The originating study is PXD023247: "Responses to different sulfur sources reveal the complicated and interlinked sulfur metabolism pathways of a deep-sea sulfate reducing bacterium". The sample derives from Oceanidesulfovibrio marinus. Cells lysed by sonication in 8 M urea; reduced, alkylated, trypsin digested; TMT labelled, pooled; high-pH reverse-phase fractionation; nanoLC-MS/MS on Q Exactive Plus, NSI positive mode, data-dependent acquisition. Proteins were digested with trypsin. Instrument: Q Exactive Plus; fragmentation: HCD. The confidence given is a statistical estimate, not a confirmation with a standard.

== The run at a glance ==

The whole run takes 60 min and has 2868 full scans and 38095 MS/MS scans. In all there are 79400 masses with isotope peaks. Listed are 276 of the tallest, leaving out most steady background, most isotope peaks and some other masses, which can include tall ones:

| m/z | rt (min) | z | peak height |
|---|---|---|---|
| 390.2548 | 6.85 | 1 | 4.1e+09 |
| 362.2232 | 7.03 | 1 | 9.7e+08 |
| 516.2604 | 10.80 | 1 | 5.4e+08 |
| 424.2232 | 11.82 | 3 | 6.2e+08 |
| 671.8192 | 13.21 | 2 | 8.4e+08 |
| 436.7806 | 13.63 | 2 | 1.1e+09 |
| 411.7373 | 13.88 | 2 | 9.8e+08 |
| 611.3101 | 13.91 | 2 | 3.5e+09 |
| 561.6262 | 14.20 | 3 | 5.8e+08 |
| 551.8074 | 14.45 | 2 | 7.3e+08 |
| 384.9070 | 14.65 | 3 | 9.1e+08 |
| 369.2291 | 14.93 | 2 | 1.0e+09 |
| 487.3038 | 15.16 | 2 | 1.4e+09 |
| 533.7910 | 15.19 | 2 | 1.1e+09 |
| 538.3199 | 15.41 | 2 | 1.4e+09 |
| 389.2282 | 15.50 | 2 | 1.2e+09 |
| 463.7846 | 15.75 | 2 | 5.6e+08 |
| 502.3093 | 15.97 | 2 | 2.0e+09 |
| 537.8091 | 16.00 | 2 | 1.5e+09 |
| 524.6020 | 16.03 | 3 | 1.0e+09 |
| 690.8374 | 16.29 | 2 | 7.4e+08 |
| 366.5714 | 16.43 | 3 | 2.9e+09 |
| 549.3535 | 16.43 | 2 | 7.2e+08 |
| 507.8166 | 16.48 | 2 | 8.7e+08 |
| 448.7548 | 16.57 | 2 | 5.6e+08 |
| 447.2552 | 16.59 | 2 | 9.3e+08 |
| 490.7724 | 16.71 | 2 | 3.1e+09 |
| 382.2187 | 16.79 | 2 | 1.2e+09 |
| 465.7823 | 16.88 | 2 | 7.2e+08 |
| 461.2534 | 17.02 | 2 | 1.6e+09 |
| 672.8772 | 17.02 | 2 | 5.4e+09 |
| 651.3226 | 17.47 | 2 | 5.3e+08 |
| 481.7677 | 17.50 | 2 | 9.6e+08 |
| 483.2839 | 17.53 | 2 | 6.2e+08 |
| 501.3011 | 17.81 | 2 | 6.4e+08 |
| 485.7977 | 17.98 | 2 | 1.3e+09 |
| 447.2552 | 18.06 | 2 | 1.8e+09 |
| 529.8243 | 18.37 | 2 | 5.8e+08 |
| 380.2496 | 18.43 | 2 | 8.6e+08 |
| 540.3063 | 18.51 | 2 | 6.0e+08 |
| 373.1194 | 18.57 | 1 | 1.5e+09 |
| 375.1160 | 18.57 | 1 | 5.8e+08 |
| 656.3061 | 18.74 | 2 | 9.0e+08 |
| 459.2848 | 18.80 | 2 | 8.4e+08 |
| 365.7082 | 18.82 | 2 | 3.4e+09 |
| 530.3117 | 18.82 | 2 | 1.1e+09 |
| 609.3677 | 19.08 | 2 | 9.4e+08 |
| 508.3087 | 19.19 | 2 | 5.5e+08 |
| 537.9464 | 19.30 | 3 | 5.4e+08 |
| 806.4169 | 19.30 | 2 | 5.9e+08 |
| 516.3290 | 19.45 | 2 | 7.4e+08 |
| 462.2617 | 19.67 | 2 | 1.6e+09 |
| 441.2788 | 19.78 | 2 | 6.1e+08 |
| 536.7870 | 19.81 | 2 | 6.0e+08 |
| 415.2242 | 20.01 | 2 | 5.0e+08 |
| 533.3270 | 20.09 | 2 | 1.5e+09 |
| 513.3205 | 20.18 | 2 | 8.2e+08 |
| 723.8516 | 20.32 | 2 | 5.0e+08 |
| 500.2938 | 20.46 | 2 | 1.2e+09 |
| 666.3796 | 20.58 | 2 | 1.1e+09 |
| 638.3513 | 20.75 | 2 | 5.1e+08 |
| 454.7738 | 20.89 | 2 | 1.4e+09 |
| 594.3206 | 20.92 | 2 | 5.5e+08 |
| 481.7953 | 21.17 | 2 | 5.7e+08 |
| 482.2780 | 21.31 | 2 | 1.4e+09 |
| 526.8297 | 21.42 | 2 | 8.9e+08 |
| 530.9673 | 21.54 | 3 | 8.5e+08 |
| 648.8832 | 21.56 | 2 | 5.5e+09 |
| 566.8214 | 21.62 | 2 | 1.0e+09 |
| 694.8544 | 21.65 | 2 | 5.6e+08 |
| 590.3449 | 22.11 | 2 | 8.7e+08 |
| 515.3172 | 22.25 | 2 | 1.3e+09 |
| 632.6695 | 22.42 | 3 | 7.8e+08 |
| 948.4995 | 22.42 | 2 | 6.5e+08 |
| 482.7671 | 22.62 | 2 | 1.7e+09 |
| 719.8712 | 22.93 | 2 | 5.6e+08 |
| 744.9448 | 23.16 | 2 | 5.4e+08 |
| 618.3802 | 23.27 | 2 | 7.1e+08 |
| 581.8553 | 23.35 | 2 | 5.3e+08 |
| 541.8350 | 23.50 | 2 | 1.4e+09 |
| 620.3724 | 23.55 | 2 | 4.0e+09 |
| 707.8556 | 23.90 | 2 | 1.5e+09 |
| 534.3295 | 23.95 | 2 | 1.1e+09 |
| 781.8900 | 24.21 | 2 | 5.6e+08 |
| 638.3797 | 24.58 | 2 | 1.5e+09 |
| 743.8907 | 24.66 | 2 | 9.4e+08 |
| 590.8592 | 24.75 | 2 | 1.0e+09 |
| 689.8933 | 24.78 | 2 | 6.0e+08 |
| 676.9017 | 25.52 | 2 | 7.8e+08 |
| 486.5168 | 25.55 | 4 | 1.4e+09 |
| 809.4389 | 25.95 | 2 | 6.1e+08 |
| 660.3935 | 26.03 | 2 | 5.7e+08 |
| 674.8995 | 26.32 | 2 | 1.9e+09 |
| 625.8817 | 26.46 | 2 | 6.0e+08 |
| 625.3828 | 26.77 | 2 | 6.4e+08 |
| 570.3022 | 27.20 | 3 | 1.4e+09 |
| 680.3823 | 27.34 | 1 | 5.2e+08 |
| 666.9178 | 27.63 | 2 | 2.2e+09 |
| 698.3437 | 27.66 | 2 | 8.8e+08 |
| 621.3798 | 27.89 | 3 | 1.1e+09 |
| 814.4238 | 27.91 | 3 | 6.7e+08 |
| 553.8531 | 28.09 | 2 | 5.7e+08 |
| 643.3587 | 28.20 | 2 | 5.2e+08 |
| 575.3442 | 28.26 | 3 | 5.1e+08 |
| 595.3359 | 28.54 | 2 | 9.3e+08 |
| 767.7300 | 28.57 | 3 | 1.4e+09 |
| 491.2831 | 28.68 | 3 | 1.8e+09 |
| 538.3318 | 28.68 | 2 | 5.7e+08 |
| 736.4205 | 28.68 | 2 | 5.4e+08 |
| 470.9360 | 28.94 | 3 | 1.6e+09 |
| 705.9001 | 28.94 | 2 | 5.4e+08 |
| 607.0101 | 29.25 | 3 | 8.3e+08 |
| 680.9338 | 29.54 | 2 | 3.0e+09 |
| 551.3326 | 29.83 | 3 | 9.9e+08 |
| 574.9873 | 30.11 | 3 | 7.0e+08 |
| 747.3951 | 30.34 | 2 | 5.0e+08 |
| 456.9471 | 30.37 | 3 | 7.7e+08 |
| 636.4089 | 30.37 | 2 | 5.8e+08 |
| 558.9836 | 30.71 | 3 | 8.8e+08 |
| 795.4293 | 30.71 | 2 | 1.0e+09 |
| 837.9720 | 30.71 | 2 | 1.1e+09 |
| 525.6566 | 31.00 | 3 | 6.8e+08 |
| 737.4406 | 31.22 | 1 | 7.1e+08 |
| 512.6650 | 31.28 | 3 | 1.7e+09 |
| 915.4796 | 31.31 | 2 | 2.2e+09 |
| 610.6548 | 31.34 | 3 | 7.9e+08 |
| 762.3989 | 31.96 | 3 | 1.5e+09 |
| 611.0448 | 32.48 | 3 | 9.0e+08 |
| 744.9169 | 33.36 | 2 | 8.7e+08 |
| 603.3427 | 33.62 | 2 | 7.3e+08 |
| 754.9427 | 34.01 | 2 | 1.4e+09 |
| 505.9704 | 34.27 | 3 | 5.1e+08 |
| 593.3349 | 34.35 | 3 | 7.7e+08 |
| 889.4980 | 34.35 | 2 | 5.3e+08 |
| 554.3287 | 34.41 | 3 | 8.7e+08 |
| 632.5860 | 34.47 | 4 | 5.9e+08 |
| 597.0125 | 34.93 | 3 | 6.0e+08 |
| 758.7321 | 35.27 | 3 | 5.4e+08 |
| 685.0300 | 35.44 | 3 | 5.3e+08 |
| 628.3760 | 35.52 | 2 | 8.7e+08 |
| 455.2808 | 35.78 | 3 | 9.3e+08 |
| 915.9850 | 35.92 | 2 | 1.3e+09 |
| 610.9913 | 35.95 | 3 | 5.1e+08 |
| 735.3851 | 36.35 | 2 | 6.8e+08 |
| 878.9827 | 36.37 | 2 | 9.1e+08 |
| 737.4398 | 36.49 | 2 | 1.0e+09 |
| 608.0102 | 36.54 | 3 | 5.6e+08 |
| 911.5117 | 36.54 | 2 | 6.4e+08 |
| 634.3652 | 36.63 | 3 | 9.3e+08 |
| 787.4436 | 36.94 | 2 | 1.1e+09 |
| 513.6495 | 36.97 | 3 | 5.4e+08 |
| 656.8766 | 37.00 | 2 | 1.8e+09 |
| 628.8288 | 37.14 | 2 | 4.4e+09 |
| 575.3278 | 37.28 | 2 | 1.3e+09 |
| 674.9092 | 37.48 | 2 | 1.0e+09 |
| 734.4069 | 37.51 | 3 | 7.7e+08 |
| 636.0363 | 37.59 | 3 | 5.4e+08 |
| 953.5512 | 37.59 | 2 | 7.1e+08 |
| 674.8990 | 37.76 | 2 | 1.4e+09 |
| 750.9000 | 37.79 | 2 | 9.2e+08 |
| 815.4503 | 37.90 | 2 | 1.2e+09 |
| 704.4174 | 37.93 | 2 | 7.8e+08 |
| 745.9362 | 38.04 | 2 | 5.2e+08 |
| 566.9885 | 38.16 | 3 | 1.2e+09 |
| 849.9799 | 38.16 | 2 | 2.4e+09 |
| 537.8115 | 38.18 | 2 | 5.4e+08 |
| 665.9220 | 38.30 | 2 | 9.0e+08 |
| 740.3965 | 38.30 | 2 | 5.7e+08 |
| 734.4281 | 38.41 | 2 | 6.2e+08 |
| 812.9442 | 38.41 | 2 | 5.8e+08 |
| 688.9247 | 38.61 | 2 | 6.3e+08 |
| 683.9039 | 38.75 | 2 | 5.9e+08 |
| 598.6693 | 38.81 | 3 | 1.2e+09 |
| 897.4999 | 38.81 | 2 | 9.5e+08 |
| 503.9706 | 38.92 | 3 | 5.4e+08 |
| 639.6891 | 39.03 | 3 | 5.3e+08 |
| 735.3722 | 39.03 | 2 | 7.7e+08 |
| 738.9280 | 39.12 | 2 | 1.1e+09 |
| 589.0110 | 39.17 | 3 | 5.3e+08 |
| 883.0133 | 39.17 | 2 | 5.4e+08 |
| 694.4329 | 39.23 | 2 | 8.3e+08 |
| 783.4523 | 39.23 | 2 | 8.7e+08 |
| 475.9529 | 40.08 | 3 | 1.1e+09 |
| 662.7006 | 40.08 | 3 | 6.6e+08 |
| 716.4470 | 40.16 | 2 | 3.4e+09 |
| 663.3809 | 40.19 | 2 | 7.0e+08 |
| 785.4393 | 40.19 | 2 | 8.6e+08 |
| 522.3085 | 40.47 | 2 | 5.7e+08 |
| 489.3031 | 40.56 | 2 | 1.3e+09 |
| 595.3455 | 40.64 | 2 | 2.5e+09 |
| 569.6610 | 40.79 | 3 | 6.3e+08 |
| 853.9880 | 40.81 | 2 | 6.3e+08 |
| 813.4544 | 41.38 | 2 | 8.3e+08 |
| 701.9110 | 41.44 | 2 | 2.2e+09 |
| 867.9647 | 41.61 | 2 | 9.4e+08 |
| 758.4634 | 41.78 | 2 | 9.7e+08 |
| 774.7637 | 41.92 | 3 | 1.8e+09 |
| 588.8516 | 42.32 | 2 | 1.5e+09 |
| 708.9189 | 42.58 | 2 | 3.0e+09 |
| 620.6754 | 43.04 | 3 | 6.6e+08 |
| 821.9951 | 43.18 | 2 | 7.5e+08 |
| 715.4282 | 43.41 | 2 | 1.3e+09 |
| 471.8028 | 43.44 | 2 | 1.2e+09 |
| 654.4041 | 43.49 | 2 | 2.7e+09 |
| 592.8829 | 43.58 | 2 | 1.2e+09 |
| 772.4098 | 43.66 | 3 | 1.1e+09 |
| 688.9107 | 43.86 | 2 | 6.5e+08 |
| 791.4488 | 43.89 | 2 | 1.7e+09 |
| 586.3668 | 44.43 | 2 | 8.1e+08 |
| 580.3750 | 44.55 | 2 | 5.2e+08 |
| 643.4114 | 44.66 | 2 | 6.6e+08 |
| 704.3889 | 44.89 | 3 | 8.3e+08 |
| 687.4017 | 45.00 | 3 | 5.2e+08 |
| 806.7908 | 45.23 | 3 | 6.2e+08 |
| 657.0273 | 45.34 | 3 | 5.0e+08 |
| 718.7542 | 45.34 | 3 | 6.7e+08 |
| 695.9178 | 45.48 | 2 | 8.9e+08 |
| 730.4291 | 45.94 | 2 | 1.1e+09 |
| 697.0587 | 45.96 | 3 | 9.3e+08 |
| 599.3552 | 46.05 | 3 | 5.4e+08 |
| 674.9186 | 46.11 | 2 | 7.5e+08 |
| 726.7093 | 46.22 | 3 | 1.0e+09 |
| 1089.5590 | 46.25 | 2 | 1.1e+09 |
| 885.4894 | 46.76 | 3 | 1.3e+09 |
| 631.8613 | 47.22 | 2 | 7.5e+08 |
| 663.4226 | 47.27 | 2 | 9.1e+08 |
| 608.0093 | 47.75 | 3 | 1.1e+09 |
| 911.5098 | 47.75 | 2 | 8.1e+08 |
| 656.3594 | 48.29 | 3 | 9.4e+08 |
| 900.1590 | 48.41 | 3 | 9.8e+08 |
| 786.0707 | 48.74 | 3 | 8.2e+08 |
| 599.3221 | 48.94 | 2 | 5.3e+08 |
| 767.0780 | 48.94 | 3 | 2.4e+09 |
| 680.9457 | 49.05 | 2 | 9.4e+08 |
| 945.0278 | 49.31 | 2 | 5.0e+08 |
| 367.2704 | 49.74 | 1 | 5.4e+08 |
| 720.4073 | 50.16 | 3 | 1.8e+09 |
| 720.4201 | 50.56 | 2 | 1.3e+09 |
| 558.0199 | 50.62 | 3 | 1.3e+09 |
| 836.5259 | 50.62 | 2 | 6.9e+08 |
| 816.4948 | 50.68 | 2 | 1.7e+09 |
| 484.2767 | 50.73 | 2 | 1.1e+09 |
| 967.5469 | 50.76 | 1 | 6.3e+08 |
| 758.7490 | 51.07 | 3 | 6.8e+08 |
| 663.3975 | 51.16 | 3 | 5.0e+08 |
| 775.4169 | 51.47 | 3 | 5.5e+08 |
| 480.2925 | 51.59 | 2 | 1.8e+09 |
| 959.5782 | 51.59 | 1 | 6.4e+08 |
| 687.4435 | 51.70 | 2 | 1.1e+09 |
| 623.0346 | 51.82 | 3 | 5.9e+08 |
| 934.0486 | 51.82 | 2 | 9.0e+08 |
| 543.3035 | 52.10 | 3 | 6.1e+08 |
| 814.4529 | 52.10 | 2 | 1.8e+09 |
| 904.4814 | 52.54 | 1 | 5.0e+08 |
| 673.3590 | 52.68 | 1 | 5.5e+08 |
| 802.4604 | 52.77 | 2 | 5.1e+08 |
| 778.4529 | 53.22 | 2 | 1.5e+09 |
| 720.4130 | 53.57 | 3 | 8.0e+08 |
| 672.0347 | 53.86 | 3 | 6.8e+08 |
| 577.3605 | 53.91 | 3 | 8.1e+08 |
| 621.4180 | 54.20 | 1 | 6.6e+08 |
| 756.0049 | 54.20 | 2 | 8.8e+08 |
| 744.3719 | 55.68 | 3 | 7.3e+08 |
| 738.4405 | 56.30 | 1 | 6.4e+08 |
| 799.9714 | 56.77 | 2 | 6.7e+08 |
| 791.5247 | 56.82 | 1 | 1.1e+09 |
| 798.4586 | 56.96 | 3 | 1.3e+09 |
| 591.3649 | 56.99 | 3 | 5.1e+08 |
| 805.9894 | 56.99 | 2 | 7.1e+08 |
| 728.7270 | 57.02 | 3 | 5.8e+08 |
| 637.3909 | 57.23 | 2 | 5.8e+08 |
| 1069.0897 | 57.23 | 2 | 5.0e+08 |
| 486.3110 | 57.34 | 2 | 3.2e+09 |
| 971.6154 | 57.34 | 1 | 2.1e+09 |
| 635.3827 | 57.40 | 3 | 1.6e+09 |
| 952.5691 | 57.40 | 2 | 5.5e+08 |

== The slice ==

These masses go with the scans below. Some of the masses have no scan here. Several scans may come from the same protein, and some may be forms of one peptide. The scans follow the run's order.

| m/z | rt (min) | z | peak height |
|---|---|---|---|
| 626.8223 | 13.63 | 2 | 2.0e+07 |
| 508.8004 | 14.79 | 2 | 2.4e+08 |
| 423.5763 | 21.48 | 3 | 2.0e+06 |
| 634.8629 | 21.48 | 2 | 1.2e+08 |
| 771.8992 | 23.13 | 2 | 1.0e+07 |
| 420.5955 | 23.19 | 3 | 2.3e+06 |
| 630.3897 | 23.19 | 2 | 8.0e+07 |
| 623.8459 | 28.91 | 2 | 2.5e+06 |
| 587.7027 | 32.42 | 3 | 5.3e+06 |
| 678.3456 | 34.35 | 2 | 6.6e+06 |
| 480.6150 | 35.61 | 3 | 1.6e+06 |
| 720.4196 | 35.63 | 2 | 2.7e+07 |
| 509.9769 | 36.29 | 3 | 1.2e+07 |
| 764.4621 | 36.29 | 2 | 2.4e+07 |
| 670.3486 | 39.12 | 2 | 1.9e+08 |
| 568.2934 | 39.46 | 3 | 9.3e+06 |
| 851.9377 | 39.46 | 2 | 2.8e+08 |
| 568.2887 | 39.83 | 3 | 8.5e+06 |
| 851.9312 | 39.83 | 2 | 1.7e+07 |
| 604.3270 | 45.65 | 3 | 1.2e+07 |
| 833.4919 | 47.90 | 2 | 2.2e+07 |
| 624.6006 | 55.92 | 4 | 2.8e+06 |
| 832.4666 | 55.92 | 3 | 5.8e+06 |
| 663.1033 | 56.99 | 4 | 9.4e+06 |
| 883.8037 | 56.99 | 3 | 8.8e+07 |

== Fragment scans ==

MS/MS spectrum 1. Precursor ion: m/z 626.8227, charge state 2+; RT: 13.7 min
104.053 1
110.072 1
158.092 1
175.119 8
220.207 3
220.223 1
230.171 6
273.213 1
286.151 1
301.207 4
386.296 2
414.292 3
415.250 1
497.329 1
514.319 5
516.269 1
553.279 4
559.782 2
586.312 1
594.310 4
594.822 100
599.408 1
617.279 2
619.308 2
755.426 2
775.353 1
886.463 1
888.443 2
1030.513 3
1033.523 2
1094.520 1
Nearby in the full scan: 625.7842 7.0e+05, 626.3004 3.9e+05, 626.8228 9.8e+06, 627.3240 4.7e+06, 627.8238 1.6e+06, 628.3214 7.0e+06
Match: (+229.16)-ALM(+15.99)GSNMQR [75%]; alternatively (+229.16)-ALMGSNM(+15.99)QR [15%]
Protein: DNA-directed RNA polymerase subunit beta (rpoB, A0ABX6NLD5)
Ion assignments (top candidate):
175.119 → y1+
301.207 → b1+
414.292 → b2+
158.092 → y1-NH3+
286.151 → y2-NH3+
617.279 → y5-H2O+
775.353 → y7-CH4SO+
497.329 → b3-CH4SO+
755.426 → b6-CH4SO+
886.463 → b7-CH4SO+
273.213 → a1+
386.296 → a2+
594.822 → parent-CH4SO++
104.053 → M immonium
230.171 → tag ion

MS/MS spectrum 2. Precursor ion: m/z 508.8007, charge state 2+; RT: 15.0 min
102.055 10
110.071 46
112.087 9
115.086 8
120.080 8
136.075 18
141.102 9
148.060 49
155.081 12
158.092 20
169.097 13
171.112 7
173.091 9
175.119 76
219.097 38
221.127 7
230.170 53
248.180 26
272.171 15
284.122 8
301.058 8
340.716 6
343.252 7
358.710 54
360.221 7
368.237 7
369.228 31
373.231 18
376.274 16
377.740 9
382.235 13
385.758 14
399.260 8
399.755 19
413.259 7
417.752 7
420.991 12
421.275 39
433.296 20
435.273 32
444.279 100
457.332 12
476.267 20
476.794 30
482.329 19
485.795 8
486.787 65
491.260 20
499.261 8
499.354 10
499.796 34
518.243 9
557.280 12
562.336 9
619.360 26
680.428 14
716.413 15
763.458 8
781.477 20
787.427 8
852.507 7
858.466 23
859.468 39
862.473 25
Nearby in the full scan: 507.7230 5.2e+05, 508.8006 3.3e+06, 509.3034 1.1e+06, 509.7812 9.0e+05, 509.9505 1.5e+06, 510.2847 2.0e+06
Match: (+229.16)-LRPTTAE [90%]
Protein: Uncharacterized protein (DQK91_13255, A0A6P1ZG23)
Ion assignments:
148.060 → y1+
219.097 → y2+
518.243 → y5+
343.252 → b1+
499.354 → b2+
399.755 → b5++
435.273 → b6++
482.329 → b2-NH3+
680.428 → b4-NH3+
340.716 → b4-NH3++
781.477 → b5-NH3+
852.507 → b6-NH3+
499.796 → parent-H2O++
102.055 → E immonium
112.087 → R-NH3 immonium
230.170 → tag ion

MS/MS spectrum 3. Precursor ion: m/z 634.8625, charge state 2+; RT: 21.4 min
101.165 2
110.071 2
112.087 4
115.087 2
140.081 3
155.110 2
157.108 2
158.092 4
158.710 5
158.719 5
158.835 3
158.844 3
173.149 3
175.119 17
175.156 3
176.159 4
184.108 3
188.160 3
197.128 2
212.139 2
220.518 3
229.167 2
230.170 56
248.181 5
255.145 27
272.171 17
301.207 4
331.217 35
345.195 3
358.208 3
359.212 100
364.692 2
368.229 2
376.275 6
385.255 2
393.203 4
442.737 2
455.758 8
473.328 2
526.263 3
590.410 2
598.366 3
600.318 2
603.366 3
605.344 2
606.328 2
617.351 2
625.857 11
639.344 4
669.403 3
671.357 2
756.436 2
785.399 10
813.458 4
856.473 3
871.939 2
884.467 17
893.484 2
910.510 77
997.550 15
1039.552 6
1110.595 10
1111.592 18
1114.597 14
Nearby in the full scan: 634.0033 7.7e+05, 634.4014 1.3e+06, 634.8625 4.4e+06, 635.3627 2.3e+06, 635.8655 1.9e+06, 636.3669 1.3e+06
Match: (+229.16)-EPGSAGGVIPR [99%]
Protein: Uncharacterized protein (DQK91_13255, A0A6P1ZG23)
Ion assignments:
175.119 → y1+
272.171 → y2+
385.255 → y3+
598.366 → y6+
669.403 → y7+
756.436 → y8+
813.458 → y9+
910.510 → y10+
455.758 → y10++
359.212 → b1+
600.318 → b4+
671.357 → b5+
785.399 → b7+
884.467 → b8+
997.550 → b9+
157.108 → y1-H2O+
158.092 → y1-NH3+
255.145 → y2-NH3+
368.229 → y3-NH3+
893.484 → y10-NH3+
331.217 → a1+
856.473 → a8+
625.857 → parent-H2O++
112.087 → R-NH3 immonium
230.170 → tag ion

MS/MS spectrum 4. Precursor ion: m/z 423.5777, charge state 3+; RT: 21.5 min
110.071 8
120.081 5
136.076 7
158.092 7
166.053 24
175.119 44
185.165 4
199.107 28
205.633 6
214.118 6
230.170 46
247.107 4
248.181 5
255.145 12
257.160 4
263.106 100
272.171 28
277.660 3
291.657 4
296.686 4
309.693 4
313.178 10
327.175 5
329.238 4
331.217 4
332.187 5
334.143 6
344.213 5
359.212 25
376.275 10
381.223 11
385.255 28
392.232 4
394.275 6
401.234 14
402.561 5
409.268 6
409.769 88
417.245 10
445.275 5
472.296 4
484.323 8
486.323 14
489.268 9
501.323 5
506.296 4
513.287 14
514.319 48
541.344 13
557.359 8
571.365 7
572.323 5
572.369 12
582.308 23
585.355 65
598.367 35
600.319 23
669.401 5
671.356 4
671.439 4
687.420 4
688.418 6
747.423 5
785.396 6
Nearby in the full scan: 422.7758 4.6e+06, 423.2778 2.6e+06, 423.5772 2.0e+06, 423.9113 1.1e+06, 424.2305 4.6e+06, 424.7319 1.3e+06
The same neutral mass as scan 3, at another charge and at about the same time. Recurring here: that scan's b4+, b5+, b7+, y1+, y2+, y3+, y6+ and y7+.
Match: (+229.16)-EPGSAGGVIPR [99%]
Protein: Uncharacterized protein (DQK91_13255, A0A6P1ZG23)
Ion assignments:
175.119 → y1+
272.171 → y2+
385.255 → y3+
484.323 → y4+
541.344 → y5+
598.367 → y6+
669.401 → y7+
359.212 → b1+
513.287 → b3+
600.319 → b4+
671.356 → b5+
785.396 → b7+
158.092 → y1-NH3+
255.145 → y2-NH3+
582.308 → b4-H2O+
331.217 → a1+
572.323 → a4+
214.118 → internal GGV
230.170 → tag ion

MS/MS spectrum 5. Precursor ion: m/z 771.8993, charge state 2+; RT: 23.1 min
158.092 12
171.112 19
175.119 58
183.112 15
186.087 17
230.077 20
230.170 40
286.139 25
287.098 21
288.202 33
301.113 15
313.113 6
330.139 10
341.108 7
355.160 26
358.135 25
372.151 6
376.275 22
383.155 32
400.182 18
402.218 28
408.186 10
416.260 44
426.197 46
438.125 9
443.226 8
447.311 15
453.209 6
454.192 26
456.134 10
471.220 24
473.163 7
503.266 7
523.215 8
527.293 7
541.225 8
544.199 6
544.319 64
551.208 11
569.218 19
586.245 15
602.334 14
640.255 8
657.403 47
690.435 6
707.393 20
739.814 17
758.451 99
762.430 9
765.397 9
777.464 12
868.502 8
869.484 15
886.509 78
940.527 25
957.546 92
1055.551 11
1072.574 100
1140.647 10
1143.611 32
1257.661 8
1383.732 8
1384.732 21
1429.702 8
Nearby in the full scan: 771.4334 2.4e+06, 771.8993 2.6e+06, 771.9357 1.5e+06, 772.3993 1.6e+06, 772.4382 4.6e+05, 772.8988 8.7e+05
Match: LGDNADAQTLQQLR [99%]
Protein: Uncharacterized protein (DQK91_13255, A0A6P1ZG23)
Ion assignments:
175.119 → y1+
288.202 → y2+
416.260 → y3+
544.319 → y4+
657.403 → y5+
758.451 → y6+
886.509 → y7+
957.546 → y8+
1072.574 → y9+
1143.611 → y10+
1257.661 → y11+
1429.702 → y13+
171.112 → b2+
286.139 → b3+
400.182 → b4+
471.220 → b5+
586.245 → b6+
158.092 → y1-NH3+
527.293 → y4-NH3+
868.502 → y7-H2O+
869.484 → y7-NH3+
940.527 → y8-NH3+
1055.551 → y9-NH3+
383.155 → b4-NH3+
453.209 → b5-H2O+
454.192 → b5-NH3+
569.218 → b6-NH3+
640.255 → b7-NH3+
443.226 → a5+
186.087 → internal NA
230.077 → internal DN
287.098 → internal GDN
301.113 → internal DNA
358.135 → internal GDNA
372.151 → internal NADA

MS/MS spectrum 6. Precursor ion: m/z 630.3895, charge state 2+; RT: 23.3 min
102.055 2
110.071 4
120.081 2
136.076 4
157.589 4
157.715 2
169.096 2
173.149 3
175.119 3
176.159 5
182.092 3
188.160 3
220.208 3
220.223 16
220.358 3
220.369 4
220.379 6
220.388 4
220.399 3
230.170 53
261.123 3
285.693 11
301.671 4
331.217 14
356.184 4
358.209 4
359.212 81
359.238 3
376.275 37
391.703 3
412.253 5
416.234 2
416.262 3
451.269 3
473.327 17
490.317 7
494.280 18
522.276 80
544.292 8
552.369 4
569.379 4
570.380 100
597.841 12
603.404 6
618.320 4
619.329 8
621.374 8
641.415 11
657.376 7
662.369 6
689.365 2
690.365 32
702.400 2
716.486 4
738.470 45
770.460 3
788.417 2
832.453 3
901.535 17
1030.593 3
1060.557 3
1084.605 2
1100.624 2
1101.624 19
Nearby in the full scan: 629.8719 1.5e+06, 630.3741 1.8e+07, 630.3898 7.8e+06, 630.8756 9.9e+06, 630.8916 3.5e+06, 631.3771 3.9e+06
Match: (+229.16)-EGQIINK(+229.16) [99%]
Protein: DNA-directed RNA polymerase subunit beta (rpoB, A0ABX6NLD5)
Ion assignments:
376.275 → y1+
490.317 → y2+
603.404 → y3+
716.486 → y4+
359.212 → b1+
416.234 → b2+
544.292 → b3+
657.376 → b4+
770.460 → b5+
331.217 → a1+
412.253 → internal GQII
102.055 → E immonium
230.170 → tag ion
Probable second peptide in the scan: (+229.16)-EYPAPPK(+229.16) (2+), giving y2+ 473.327, b2+ 522.276, y3+ 570.380, b3+ 619.329, y4+ 641.415, b4+ 690.365, y5+ 738.470, y6+ 901.535

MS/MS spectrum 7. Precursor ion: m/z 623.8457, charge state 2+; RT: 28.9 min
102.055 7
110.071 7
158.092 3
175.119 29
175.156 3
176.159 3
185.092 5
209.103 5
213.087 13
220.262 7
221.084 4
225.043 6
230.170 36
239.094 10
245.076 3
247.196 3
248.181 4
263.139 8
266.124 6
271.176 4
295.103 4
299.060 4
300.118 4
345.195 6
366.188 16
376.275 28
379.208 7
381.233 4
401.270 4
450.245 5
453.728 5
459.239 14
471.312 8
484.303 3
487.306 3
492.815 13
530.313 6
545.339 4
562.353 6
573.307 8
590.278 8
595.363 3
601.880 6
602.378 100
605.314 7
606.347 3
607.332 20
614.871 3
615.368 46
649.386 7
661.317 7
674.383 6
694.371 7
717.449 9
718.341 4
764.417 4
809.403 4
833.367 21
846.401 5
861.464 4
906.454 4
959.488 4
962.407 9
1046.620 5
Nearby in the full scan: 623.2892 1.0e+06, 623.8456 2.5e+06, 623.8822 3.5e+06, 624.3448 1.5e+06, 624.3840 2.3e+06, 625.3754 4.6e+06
Match: (+229.16)-N(+0.98)LDESGIIR [85%]
Protein: DNA-directed RNA polymerase subunit beta (rpoB, A0ABX6NLD5)
Ion assignments:
175.119 → y1+
545.339 → y5+
674.383 → y6+
345.195 → b1+
573.307 → b3+
846.401 → b6+
959.488 → b7+
158.092 → y1-NH3+
271.176 → y2-NH3+
102.055 → E immonium
230.170 → tag ion

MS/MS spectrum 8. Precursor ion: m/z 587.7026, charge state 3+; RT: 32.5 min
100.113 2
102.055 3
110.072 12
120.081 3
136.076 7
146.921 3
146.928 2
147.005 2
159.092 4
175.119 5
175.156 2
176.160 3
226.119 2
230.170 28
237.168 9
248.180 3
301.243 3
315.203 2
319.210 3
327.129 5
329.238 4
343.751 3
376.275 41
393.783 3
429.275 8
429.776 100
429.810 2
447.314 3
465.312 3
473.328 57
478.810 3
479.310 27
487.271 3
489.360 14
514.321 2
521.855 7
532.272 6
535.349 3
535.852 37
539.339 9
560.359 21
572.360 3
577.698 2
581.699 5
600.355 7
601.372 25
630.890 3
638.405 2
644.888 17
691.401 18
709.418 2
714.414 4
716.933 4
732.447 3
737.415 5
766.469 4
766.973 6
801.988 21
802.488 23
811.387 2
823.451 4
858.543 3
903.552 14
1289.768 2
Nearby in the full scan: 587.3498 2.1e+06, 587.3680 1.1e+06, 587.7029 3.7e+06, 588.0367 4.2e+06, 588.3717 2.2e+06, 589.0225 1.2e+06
Match: (+229.16)-VK(+229.16)GDVLMSPK(+229.16) [99%]
Protein: DNA-directed RNA polymerase subunit beta (rpoB, A0ABX6NLD5)
Ion assignments:
376.275 → y1+
473.328 → y2+
237.168 → y2++
560.359 → y3+
691.401 → y4+
903.552 → y6+
716.933 → y9++
329.238 → b1+
343.751 → b2++
858.543 → b4+
429.776 → b4++
479.310 → b5++
535.852 → b6++
601.372 → b7++
644.888 → b8++
301.243 → a1+
581.699 → parent-H2O+++
230.170 → tag ion

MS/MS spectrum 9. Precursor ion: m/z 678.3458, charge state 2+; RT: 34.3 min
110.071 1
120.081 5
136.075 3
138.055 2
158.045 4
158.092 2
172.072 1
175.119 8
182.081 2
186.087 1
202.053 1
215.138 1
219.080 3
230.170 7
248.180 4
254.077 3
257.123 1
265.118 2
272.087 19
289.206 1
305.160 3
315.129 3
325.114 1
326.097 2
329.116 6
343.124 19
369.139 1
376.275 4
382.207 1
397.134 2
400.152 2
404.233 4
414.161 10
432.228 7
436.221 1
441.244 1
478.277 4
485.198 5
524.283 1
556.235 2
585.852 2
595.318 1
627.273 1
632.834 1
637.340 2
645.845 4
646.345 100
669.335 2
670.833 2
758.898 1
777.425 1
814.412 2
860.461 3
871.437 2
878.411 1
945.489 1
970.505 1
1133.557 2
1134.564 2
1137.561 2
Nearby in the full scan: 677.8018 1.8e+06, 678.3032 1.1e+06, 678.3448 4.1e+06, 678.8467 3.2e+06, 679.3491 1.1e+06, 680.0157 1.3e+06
Match: (+229.16)-SDM(+15.99)GLEGVFR [90%]
Protein: DNA-directed RNA polymerase subunit beta (rpoB, A0ABX6NLD5)
Ion assignments:
175.119 → y1+
478.277 → y4+
777.425 → y7+
432.228 → b2+
878.411 → b6+
158.092 → y1-NH3+
305.160 → y2-NH3+
860.461 → y8-CH4SO+
814.412 → b6-CH4SO+
871.437 → b7-CH4SO+
970.505 → b8-CH4SO+
289.206 → a1+
404.233 → a2+
646.345 → parent-CH4SO++
669.335 → parent-H2O++
120.081 → F immonium
230.170 → tag ion

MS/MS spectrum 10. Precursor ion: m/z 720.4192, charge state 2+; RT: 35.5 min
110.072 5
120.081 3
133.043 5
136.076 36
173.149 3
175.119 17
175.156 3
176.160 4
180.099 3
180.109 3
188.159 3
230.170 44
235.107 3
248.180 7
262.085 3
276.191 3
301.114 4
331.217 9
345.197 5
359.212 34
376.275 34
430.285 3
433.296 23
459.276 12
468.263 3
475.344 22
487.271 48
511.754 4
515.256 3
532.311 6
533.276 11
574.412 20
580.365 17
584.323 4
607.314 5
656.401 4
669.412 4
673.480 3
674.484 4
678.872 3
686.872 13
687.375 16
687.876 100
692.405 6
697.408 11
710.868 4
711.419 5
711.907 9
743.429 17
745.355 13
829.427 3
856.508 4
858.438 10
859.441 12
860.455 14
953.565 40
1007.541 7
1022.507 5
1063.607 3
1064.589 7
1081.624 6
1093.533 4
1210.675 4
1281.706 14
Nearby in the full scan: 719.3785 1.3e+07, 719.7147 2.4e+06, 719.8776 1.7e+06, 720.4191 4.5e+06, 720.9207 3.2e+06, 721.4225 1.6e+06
Match: (+229.16)-EQPIYFGK(+229.16) [99%]
Protein: DNA-directed RNA polymerase subunit beta (rpoB, A0ABX6NLD5)
Ion assignments:
376.275 → y1+
433.296 → y2+
580.365 → y3+
743.429 → y4+
856.508 → y5+
953.565 → y6+
1081.624 → y7+
359.212 → b1+
487.271 → b2+
584.323 → b3+
697.408 → b4+
1007.541 → b6+
1064.589 → y7-NH3+
331.217 → a1+
459.276 → a2+
669.412 → a4+
711.419 → parent-H2O++
711.907 → parent-NH3++
120.081 → F immonium
136.076 → Y immonium
230.170 → tag ion

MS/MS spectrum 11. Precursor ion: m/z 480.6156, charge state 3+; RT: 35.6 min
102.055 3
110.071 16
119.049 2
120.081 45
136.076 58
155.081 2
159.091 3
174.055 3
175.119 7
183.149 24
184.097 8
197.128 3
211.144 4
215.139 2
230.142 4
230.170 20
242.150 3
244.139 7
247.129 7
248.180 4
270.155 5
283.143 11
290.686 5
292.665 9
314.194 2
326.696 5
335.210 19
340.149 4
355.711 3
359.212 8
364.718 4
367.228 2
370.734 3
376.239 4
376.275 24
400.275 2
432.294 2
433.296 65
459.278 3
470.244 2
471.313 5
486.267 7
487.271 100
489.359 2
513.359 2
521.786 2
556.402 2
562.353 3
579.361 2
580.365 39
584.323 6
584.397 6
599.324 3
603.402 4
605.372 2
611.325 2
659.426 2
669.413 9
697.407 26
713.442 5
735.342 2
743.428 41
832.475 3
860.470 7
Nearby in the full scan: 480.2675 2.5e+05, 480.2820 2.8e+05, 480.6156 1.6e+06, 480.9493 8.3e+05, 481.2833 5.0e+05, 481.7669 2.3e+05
The same neutral mass as scan 10, at another charge and at about the same time. Recurring here: scan 10's b1+, b2+, b3+, b4+, y1+, y2+, y3+ and y4+.
Match: (+229.16)-EQPIYFGK(+229.16) [99%]
Protein: DNA-directed RNA polymerase subunit beta (rpoB, A0ABX6NLD5)
Ion assignments:
376.275 → y1+
433.296 → y2+
580.365 → y3+
290.686 → y3++
743.428 → y4+
359.212 → b1+
487.271 → b2+
584.323 → b3+
697.407 → b4+
860.470 → b5+
562.353 → y3-H2O+
470.244 → b2-NH3+
459.278 → a2+
669.413 → a4+
832.475 → a5+
183.149 → internal PI-CO
211.144 → internal PI
102.055 → E immonium
120.081 → F immonium
136.076 → Y immonium
230.170 → tag ion

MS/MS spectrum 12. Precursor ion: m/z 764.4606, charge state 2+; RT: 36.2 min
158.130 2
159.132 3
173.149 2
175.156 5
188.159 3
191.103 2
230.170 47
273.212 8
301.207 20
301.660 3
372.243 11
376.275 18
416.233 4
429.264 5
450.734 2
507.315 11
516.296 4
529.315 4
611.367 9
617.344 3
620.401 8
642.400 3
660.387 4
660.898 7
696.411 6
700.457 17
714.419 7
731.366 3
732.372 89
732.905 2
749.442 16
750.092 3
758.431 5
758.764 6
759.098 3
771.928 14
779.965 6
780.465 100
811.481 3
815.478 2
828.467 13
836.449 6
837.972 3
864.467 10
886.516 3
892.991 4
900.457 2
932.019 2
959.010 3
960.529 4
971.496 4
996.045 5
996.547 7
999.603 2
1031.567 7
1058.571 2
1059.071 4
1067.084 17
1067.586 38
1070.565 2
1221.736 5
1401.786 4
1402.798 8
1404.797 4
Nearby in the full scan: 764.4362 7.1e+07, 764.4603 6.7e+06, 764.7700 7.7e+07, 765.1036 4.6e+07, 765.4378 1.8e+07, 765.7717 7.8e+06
Match: (+229.16)-GEILADGPGIK(+229.16) [90%]
Protein: DNA-directed RNA polymerase subunit beta (rpoB, A0ABX6NLD5)
Ion assignments:
376.275 → y1+
700.457 → y5+
815.478 → y6+
886.516 → y7+
999.603 → y8+
416.233 → b2+
529.315 → b3+
642.400 → b4+
828.467 → b6+
230.170 → tag ion
Probable second peptide in the scan: (+229.16)-AAGSTDPAAVK(+229.16)DEIMK(+229.16) (3+), giving b2+ 372.243, b3+ 429.264, y2+ 507.315, b4+ 516.296, b5+ 617.344, y3+ 620.401, b6+ 732.372, y4+ 749.442, y5+ 864.467, b8+ 900.457, b9+ 971.496, b10+ 1070.565

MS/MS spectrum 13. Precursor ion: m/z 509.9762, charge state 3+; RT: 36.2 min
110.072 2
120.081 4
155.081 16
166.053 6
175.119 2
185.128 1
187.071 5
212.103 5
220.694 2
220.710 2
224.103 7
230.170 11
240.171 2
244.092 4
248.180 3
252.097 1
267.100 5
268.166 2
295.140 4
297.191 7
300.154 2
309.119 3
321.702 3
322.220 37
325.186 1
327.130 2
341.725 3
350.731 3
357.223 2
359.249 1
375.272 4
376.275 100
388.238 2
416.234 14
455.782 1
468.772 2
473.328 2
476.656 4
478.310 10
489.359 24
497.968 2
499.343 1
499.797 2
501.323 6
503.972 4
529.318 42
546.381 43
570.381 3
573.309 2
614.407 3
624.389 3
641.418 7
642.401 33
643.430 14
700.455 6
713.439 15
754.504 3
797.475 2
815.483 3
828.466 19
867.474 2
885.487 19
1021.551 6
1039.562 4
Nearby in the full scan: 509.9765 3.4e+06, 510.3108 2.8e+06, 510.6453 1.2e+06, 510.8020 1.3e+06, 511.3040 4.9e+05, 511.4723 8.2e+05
Same neutral mass as scan 12, in a different charge state and at about the same time. Recurring here: scan 12's b2+, b3+, b4+, b6+, y1+, y5+ and y6+.
Match: (+229.16)-GEILADGPGIK(+229.16) [99%]
Protein: DNA-directed RNA polymerase subunit beta (rpoB, A0ABX6NLD5)
Ion assignments:
376.275 → y1+
489.359 → y2+
546.381 → y3+
643.430 → y4+
322.220 → y4++
700.455 → y5+
350.731 → y5++
815.483 → y6+
416.234 → b2+
529.318 → b3+
642.401 → b4+
713.439 → b5+
828.466 → b6+
885.487 → b7+
1039.562 → b9+
359.249 → y1-NH3+
797.475 → y6-H2O+
624.389 → b4-H2O+
867.474 → b7-H2O+
1021.551 → b9-H2O+
388.238 → a2+
501.323 → a3+
614.407 → a4+
503.972 → parent-H2O+++
155.081 → internal GP
185.128 → internal LA
187.071 → internal AD
212.103 → internal GPG
244.092 → internal ADG
268.166 → internal PGI
300.154 → internal LAD
325.186 → internal GPGI
327.130 → internal DGPG
230.170 → tag ion

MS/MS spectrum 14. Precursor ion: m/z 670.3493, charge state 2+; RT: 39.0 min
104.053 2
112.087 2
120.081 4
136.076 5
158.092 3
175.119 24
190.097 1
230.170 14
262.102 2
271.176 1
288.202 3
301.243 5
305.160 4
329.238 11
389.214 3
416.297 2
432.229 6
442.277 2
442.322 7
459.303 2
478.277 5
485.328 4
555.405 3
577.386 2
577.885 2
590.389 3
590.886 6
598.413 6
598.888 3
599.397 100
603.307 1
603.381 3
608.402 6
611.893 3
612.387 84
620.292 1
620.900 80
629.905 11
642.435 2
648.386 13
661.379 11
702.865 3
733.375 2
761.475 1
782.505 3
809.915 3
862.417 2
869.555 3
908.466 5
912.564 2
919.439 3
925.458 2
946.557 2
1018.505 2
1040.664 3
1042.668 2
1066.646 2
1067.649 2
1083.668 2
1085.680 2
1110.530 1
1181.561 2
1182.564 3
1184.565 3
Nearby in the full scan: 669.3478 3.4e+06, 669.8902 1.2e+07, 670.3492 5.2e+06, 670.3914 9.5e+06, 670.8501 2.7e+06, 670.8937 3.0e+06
Relative to scan 9, this peptide measures about 15.99 Da lighter. The peaks in common include scan 9's b2+, y1+ and y4+. Moved by the same mass: scan 9's b6+ to 862.417.
Match: (+229.16)-SDMGLEGVFR [90%]
Protein: DNA-directed RNA polymerase subunit beta (rpoB, A0ABX6NLD5)
Ion assignments:
175.119 → y1+
478.277 → y4+
389.214 → y7++
908.466 → y8+
432.229 → b2+
620.292 → b4+
733.375 → b5+
862.417 → b6+
919.439 → b7+
1018.505 → b8+
158.092 → y1-NH3+
305.160 → y2-NH3+
104.053 → M immonium
112.087 → R-NH3 immonium
120.081 → F immonium
230.170 → tag ion

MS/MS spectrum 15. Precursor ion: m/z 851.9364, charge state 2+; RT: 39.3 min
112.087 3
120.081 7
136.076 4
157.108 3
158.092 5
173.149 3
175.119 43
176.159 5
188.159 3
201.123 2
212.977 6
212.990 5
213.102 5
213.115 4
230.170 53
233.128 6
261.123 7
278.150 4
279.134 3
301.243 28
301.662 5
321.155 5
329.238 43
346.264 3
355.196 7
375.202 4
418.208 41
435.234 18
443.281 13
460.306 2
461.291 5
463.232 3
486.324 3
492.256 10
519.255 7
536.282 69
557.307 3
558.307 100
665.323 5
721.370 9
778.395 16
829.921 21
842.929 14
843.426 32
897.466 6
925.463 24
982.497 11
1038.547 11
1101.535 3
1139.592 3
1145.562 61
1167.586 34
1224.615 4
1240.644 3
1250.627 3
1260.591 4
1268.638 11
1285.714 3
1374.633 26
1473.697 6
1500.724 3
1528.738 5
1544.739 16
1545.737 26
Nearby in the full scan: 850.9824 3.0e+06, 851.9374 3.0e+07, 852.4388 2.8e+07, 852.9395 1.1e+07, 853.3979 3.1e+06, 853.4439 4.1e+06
Match: (+229.16)-VNDYGFIETPYR [99%]
Protein: DNA-directed RNA polymerase subunit beta (rpoB, A0ABX6NLD5)
Ion assignments:
175.119 → y1+
435.234 → y3+
536.282 → y4+
665.323 → y5+
982.497 → y8+
1145.562 → y9+
1260.591 → y10+
1374.633 → y11+
329.238 → b1+
443.281 → b2+
558.307 → b3+
721.370 → b4+
778.395 → b5+
925.463 → b6+
1038.547 → b7+
1167.586 → b8+
1268.638 → b9+
1528.738 → b11+
157.108 → y1-H2O+
158.092 → y1-NH3+
321.155 → y2-NH3+
418.208 → y3-NH3+
519.255 → y4-NH3+
1250.627 → b9-H2O+
301.243 → a1+
897.466 → a6+
1139.592 → a8+
1240.644 → a9+
842.929 → parent-H2O++
843.426 → parent-NH3++
233.128 → internal PY-CO
261.123 → internal PY
112.087 → R-NH3 immonium
120.081 → F immonium
136.076 → Y immonium
230.170 → tag ion

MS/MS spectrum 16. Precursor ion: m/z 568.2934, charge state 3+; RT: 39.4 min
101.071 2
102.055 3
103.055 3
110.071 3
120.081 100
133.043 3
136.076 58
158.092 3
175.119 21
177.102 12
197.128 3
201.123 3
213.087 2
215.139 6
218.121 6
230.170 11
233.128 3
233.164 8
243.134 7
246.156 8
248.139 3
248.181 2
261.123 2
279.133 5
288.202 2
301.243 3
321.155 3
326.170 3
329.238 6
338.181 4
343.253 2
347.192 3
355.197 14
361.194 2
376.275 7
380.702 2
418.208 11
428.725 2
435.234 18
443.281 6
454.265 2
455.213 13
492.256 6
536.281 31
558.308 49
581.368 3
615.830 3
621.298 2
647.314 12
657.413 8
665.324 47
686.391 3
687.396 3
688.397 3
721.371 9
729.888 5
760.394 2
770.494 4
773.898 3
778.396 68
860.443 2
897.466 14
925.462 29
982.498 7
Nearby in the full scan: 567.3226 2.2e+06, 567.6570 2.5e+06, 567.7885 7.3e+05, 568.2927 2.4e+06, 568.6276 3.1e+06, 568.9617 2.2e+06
Same neutral mass as scan 15, in a different charge state and at about the same time. Recurring here: scan 15's b4+, b5+, b6+, y1+, y3+, y4+, y5+ and y8+.
Match: (+229.16)-VNDYGFIETPYR [99%]
Protein: DNA-directed RNA polymerase subunit beta (rpoB, A0ABX6NLD5)
Ion assignments:
175.119 → y1+
338.181 → y2+
435.234 → y3+
218.121 → y3++
536.281 → y4+
665.324 → y5+
982.498 → y8+
329.238 → b1+
443.281 → b2+
558.308 → b3+
721.371 → b4+
778.396 → b5+
925.462 → b6+
158.092 → y1-NH3+
321.155 → y2-NH3+
418.208 → y3-NH3+
647.314 → y5-H2O+
380.702 → y6-H2O++
301.243 → a1+
897.466 → a6+
215.139 → internal IE-CO
233.128 → internal PY-CO
243.134 → internal IE
261.123 → internal PY
102.055 → E immonium
120.081 → F immonium
136.076 → Y immonium
230.170 → tag ion

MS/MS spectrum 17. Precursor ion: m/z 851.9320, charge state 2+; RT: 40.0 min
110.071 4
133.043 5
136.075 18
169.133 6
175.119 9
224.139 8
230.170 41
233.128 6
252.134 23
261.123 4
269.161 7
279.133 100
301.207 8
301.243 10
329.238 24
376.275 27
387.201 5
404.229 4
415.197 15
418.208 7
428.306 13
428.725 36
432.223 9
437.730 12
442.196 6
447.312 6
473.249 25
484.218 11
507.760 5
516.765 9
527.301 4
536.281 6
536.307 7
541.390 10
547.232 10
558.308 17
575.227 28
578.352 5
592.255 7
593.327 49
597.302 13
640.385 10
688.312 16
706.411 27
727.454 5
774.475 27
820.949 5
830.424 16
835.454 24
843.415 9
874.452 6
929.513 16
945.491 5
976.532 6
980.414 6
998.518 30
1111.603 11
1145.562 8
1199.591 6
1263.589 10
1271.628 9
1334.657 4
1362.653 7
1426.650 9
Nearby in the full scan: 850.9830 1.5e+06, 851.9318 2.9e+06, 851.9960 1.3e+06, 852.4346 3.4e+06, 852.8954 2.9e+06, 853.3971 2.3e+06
The same precursor as scan 15. Recurring here: that scan's b1+, b3+, y1+, y4+ and y9+.
Match: (+229.16)-VNDYGFIETPYR [90%]
Protein: DNA-directed RNA polymerase subunit beta (rpoB, A0ABX6NLD5)
Ion assignments:
175.119 → y1+
536.281 → y4+
1145.562 → y9+
329.238 → b1+
558.308 → b3+
418.208 → y3-NH3+
301.243 → a1+
843.415 → parent-NH3++
136.075 → Y immonium
230.170 → tag ion

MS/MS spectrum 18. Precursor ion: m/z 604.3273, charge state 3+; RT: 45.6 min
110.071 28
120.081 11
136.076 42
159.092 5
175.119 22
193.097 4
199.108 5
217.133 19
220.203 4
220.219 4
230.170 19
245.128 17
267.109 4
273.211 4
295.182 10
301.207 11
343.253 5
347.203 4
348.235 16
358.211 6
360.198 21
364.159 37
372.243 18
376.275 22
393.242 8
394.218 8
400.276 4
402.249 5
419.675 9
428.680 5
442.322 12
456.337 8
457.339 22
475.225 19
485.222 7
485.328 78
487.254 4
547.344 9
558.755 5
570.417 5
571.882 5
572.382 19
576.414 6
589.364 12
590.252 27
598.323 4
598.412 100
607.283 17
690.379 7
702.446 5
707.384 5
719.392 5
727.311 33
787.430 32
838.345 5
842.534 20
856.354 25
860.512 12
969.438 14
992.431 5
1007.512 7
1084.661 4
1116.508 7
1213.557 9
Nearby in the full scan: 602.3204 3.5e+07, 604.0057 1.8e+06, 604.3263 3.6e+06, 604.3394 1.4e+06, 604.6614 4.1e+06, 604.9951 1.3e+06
Match: (+229.16)-AALIPFLEHDDANR [99%]
Protein: DNA-directed RNA polymerase subunit beta (rpoB, A0ABX6NLD5)
Ion assignments:
175.119 → y1+
360.198 → y3+
475.225 → y4+
590.252 → y5+
727.311 → y6+
364.159 → y6++
856.354 → y7+
428.680 → y7++
969.438 → y8+
485.222 → y8++
1116.508 → y9+
558.755 → y9++
1213.557 → y10+
607.283 → y10++
301.207 → b1+
372.243 → b2+
485.328 → b3+
598.412 → b4+
842.534 → b6+
1084.661 → b8+
838.345 → y7-H2O+
419.675 → y7-H2O++
273.211 → a1+
570.417 → a4+
598.323 → parent-H2O+++
217.133 → internal PF-CO
245.128 → internal PF
267.109 → internal EH
358.211 → internal IPF
487.254 → internal PFLE
110.071 → H immonium
120.081 → F immonium
230.170 → tag ion

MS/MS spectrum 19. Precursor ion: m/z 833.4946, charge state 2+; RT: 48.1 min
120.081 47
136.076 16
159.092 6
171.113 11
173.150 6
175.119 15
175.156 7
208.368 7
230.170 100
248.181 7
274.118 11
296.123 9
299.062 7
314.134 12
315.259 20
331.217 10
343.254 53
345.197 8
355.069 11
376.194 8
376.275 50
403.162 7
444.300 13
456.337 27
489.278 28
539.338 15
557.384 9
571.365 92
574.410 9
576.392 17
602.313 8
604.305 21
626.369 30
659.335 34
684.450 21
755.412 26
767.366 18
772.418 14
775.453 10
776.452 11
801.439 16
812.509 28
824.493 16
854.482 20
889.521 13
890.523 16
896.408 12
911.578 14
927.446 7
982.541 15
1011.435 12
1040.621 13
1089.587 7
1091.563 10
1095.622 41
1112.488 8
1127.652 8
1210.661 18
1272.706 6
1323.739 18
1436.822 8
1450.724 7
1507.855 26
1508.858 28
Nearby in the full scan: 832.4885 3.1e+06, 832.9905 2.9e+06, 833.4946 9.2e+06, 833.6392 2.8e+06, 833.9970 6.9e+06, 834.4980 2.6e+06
Match: (+229.16)-LLDLQVESYK(+229.16) [99%]
Protein: DNA-directed RNA polymerase subunit beta (rpoB, A0ABX6NLD5)
Ion assignments:
376.275 → y1+
539.338 → y2+
626.369 → y3+
755.412 → y4+
854.482 → y5+
982.541 → y6+
1095.622 → y7+
1210.661 → y8+
1323.739 → y9+
343.254 → b1+
456.337 → b2+
571.365 → b3+
684.450 → b4+
812.509 → b5+
911.578 → b6+
1040.621 → b7+
1127.652 → b8+
1272.706 → b9-H2O+
315.259 → a1+
824.493 → parent-H2O++
136.076 → Y immonium
230.170 → tag ion

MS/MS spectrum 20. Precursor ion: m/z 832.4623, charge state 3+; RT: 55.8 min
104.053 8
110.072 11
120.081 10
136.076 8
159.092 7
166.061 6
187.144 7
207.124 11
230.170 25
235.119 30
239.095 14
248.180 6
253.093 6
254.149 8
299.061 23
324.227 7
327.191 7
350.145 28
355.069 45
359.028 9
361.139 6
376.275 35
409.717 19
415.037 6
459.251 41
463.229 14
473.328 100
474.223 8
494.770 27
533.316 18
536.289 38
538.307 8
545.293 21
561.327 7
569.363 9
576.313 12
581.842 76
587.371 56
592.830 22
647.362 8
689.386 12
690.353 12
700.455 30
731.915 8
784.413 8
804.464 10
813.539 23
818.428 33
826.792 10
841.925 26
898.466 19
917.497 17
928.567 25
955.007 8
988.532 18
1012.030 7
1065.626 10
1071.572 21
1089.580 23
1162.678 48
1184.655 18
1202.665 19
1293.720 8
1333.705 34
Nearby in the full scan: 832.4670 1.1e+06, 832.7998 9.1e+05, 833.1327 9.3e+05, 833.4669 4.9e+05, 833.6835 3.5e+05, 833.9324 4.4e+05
Match: (+229.16)-MSLQEVATLMPHDLINPK(+229.16) [99%]
Protein: DNA-directed RNA polymerase subunit beta (rpoB, A0ABX6NLD5)
Ion assignments:
376.275 → y1+
473.328 → y2+
587.371 → y3+
700.455 → y4+
813.539 → y5+
928.567 → y6+
1065.626 → y7+
533.316 → y7++
1162.678 → y8+
581.842 → y8++
1293.720 → y9+
647.362 → y9++
561.327 → b3+
689.386 → b4+
818.428 → b5+
917.497 → b6+
988.532 → b7+
1089.580 → b8+
1202.665 → b9+
1333.705 → b10+
784.413 → b12++
841.925 → b13++
898.466 → b14++
955.007 → b15++
1012.030 → b16++
569.363 → y3-H2O+
1071.572 → b8-H2O+
1184.655 → b9-H2O+
826.792 → parent-NH3+++
207.124 → internal PH-CO
235.119 → internal PH
253.093 → internal HD
350.145 → internal PHD
463.229 → internal PHDL
576.313 → internal PHDLI
690.353 → internal PHDLIN
104.053 → M immonium
110.072 → H immonium
230.170 → tag ion

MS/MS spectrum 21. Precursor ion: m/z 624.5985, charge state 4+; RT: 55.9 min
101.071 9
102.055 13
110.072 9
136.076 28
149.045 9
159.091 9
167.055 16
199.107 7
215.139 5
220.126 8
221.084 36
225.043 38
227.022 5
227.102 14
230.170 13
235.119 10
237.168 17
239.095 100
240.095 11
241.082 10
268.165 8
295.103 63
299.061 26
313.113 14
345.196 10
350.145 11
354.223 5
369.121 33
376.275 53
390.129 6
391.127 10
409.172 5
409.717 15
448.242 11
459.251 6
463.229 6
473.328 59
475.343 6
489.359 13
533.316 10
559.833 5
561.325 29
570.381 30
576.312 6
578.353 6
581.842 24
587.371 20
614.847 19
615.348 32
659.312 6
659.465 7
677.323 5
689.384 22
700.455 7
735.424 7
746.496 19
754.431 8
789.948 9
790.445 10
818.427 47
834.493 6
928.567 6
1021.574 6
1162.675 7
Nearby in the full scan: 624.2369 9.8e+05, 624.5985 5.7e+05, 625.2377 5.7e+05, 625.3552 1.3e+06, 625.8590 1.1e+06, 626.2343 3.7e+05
The same neutral mass as scan 20, at another charge and at about the same time. The peaks in common include that scan's y1+, y2+, y3+, y4+, y6+, y7++, y8+ and y8++.
Match: (+229.16)-MSLQEVATLMPHDLINPK(+229.16) [99%]
Protein: DNA-directed RNA polymerase subunit beta (rpoB, A0ABX6NLD5)
Ion assignments:
376.275 → y1+
473.328 → y2+
237.168 → y2++
587.371 → y3+
700.455 → y4+
928.567 → y6+
533.316 → y7++
1162.675 → y8+
581.842 → y8++
754.431 → y11++
789.948 → y12++
448.242 → b2+
561.325 → b3+
689.384 → b4+
818.427 → b5+
350.145 → internal PHD
463.229 → internal PHDL
576.312 → internal PHDLI
101.071 → Q immonium
102.055 → E immonium
110.072 → H immonium
230.170 → tag ion
790.445 → y12++ iso1

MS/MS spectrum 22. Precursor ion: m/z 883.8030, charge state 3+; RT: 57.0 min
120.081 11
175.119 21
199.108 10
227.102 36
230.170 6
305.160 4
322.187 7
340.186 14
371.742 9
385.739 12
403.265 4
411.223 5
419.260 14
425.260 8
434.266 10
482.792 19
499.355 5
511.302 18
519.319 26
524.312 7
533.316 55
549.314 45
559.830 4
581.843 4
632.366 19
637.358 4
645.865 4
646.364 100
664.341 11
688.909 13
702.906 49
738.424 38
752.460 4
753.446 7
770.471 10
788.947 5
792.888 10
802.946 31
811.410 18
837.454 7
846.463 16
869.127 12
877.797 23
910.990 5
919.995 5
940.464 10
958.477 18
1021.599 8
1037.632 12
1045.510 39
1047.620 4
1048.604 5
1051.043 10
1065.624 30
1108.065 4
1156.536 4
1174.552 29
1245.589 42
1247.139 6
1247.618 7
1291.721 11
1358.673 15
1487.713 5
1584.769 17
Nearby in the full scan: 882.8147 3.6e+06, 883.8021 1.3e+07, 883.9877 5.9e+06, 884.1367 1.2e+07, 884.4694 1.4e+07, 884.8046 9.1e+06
Match: (+229.16)-LRPSSPPTPEIAESFFDNLFR [99%]
Protein: DNA-directed RNA polymerase subunit beta (rpoB, A0ABX6NLD5)
Ion assignments:
175.119 → y1+
322.187 → y2+
549.314 → y4+
664.341 → y5+
811.410 → y6+
958.477 → y7+
1045.510 → y8+
1174.552 → y9+
1245.589 → y10+
1358.673 → y11+
1487.713 → y12+
1584.769 → y13+
792.888 → y13++
940.464 → y16++
499.355 → b2+
770.471 → b5+
385.739 → b5++
434.266 → b6++
482.792 → b7++
1065.624 → b8+
533.316 → b8++
581.843 → b9++
1291.721 → b10+
646.364 → b10++
702.906 → b11++
738.424 → b12++
802.946 → b13++
846.463 → b14++
919.995 → b15++
1051.043 → b17++
1108.065 → b18++
305.160 → y2-NH3+
1156.536 → y9-H2O+
752.460 → b5-H2O+
753.446 → b5-NH3+
425.260 → b6-H2O++
1047.620 → b8-H2O+
1048.604 → b8-NH3+
524.312 → b8-H2O++
637.358 → b10-H2O++
837.454 → b14-H2O++
910.990 → b15-H2O++
1037.632 → a8+
877.797 → parent-H2O+++
199.108 → internal PT
227.102 → internal PE
340.186 → internal PEI
411.223 → internal PEIA
120.081 → F immonium
230.170 → tag ion

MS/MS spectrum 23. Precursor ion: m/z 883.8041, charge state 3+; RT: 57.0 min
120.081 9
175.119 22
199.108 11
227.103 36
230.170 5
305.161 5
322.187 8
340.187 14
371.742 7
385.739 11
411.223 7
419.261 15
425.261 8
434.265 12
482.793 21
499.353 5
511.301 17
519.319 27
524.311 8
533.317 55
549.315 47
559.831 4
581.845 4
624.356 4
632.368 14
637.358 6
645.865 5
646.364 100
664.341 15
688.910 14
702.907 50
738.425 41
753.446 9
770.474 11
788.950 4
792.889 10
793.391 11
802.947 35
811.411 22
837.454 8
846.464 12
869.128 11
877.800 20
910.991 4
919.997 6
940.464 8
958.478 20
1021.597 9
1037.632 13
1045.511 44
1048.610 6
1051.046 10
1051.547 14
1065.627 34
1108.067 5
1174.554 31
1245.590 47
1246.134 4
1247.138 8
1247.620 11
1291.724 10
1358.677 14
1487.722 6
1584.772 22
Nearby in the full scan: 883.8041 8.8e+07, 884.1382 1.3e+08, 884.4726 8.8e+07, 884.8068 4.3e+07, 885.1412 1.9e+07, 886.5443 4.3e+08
The same precursor as scan 22 and at about the same time. The peaks in common include scan 22's y8+, y9+, y10+, y11+, y12+, y13+, y13++ and y16++.
Match: (+229.16)-LRPSSPPTPEIAESFFDNLFR [99%]
Protein: DNA-directed RNA polymerase subunit beta (rpoB, A0ABX6NLD5)
Ion assignments:
175.119 → y1+
322.187 → y2+
549.315 → y4+
664.341 → y5+
811.411 → y6+
958.478 → y7+
1045.511 → y8+
1174.554 → y9+
1245.590 → y10+
1358.677 → y11+
1487.722 → y12+
1584.772 → y13+
792.889 → y13++
940.464 → y16++
499.353 → b2+
770.474 → b5+
385.739 → b5++
434.265 → b6++
482.793 → b7++
1065.627 → b8+
533.317 → b8++
581.845 → b9++
1291.724 → b10+
646.364 → b10++
702.907 → b11++
738.425 → b12++
802.947 → b13++
846.464 → b14++
919.997 → b15++
1051.046 → b17++
1108.067 → b18++
305.161 → y2-NH3+
753.446 → b5-NH3+
425.261 → b6-H2O++
524.311 → b8-H2O++
637.358 → b10-H2O++
837.454 → b14-H2O++
910.991 → b15-H2O++
1037.632 → a8+
877.800 → parent-H2O+++
199.108 → internal PT
227.103 → internal PE
340.187 → internal PEI
411.223 → internal PEIA
120.081 → F immonium
230.170 → tag ion
793.391 → y13++ iso1
1051.547 → b17++ iso1

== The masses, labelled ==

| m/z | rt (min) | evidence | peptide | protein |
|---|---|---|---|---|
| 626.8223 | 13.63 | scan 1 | (+229.16)-ALM(+15.99)GSNMQR (site uncertain) | rpoB |
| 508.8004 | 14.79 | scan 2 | (+229.16)-LRPTTAE | Uncharacterized protein (A0A6P1ZG23) |
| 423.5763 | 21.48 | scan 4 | (+229.16)-EPGSAGGVIPR | Uncharacterized protein (A0A6P1ZG23) |
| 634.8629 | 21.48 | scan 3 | (+229.16)-EPGSAGGVIPR | Uncharacterized protein (A0A6P1ZG23) |
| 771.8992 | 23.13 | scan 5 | LGDNADAQTLQQLR | Uncharacterized protein (A0A6P1ZG23) |
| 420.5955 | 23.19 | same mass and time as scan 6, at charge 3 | (+229.16)-EGQIINK(+229.16) | rpoB |
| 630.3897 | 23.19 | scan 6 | (+229.16)-EGQIINK(+229.16) | rpoB |
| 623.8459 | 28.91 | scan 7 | (+229.16)-N(+0.98)LDESGIIR | rpoB |
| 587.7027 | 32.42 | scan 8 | (+229.16)-VK(+229.16)GDVLMSPK(+229.16) | rpoB |
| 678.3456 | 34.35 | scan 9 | (+229.16)-SDM(+15.99)GLEGVFR | rpoB |
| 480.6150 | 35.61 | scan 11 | (+229.16)-EQPIYFGK(+229.16) | rpoB |
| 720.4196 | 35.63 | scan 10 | (+229.16)-EQPIYFGK(+229.16) | rpoB |
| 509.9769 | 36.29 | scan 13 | (+229.16)-GEILADGPGIK(+229.16) | rpoB |
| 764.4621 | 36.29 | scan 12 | (+229.16)-GEILADGPGIK(+229.16) | rpoB |
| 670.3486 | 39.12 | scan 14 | (+229.16)-SDMGLEGVFR | rpoB |
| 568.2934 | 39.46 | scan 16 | (+229.16)-VNDYGFIETPYR | rpoB |
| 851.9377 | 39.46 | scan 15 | (+229.16)-VNDYGFIETPYR | rpoB |
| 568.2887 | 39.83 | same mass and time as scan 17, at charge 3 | (+229.16)-VNDYGFIETPYR | rpoB |
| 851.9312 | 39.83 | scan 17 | (+229.16)-VNDYGFIETPYR | rpoB |
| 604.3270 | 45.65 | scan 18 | (+229.16)-AALIPFLEHDDANR | rpoB |
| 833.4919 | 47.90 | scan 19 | (+229.16)-LLDLQVESYK(+229.16) | rpoB |
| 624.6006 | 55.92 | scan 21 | (+229.16)-MSLQEVATLMPHDLINPK(+229.16) | rpoB |
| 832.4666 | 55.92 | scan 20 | (+229.16)-MSLQEVATLMPHDLINPK(+229.16) | rpoB |
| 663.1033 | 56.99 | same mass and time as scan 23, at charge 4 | (+229.16)-LRPSSPPTPEIAESFFDNLFR | rpoB |
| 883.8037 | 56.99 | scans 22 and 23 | (+229.16)-LRPSSPPTPEIAESFFDNLFR | rpoB |

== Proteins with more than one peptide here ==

- Scans 1, 6, 7, 8, 9, 10, 11, 12, 13, 14, 15, 16, 17, 18, 19, 20, 21, 22 and 23: 12 peptides of DNA-directed RNA polymerase subunit beta (rpoB, A0ABX6NLD5). These scans cover residues 20-29, 41-50, 117-124, 264-270, 369-389, 478-495, 580-591, 637-646, 664-686, 780-790 and 864-872 of its 1367 residues.
- Scans 2, 3, 4 and 5: 3 peptides of Uncharacterized protein (DQK91_13255, A0A6P1ZG23). These scans cover residues 14-24, 128-141 and 147-153 of its 153 residues.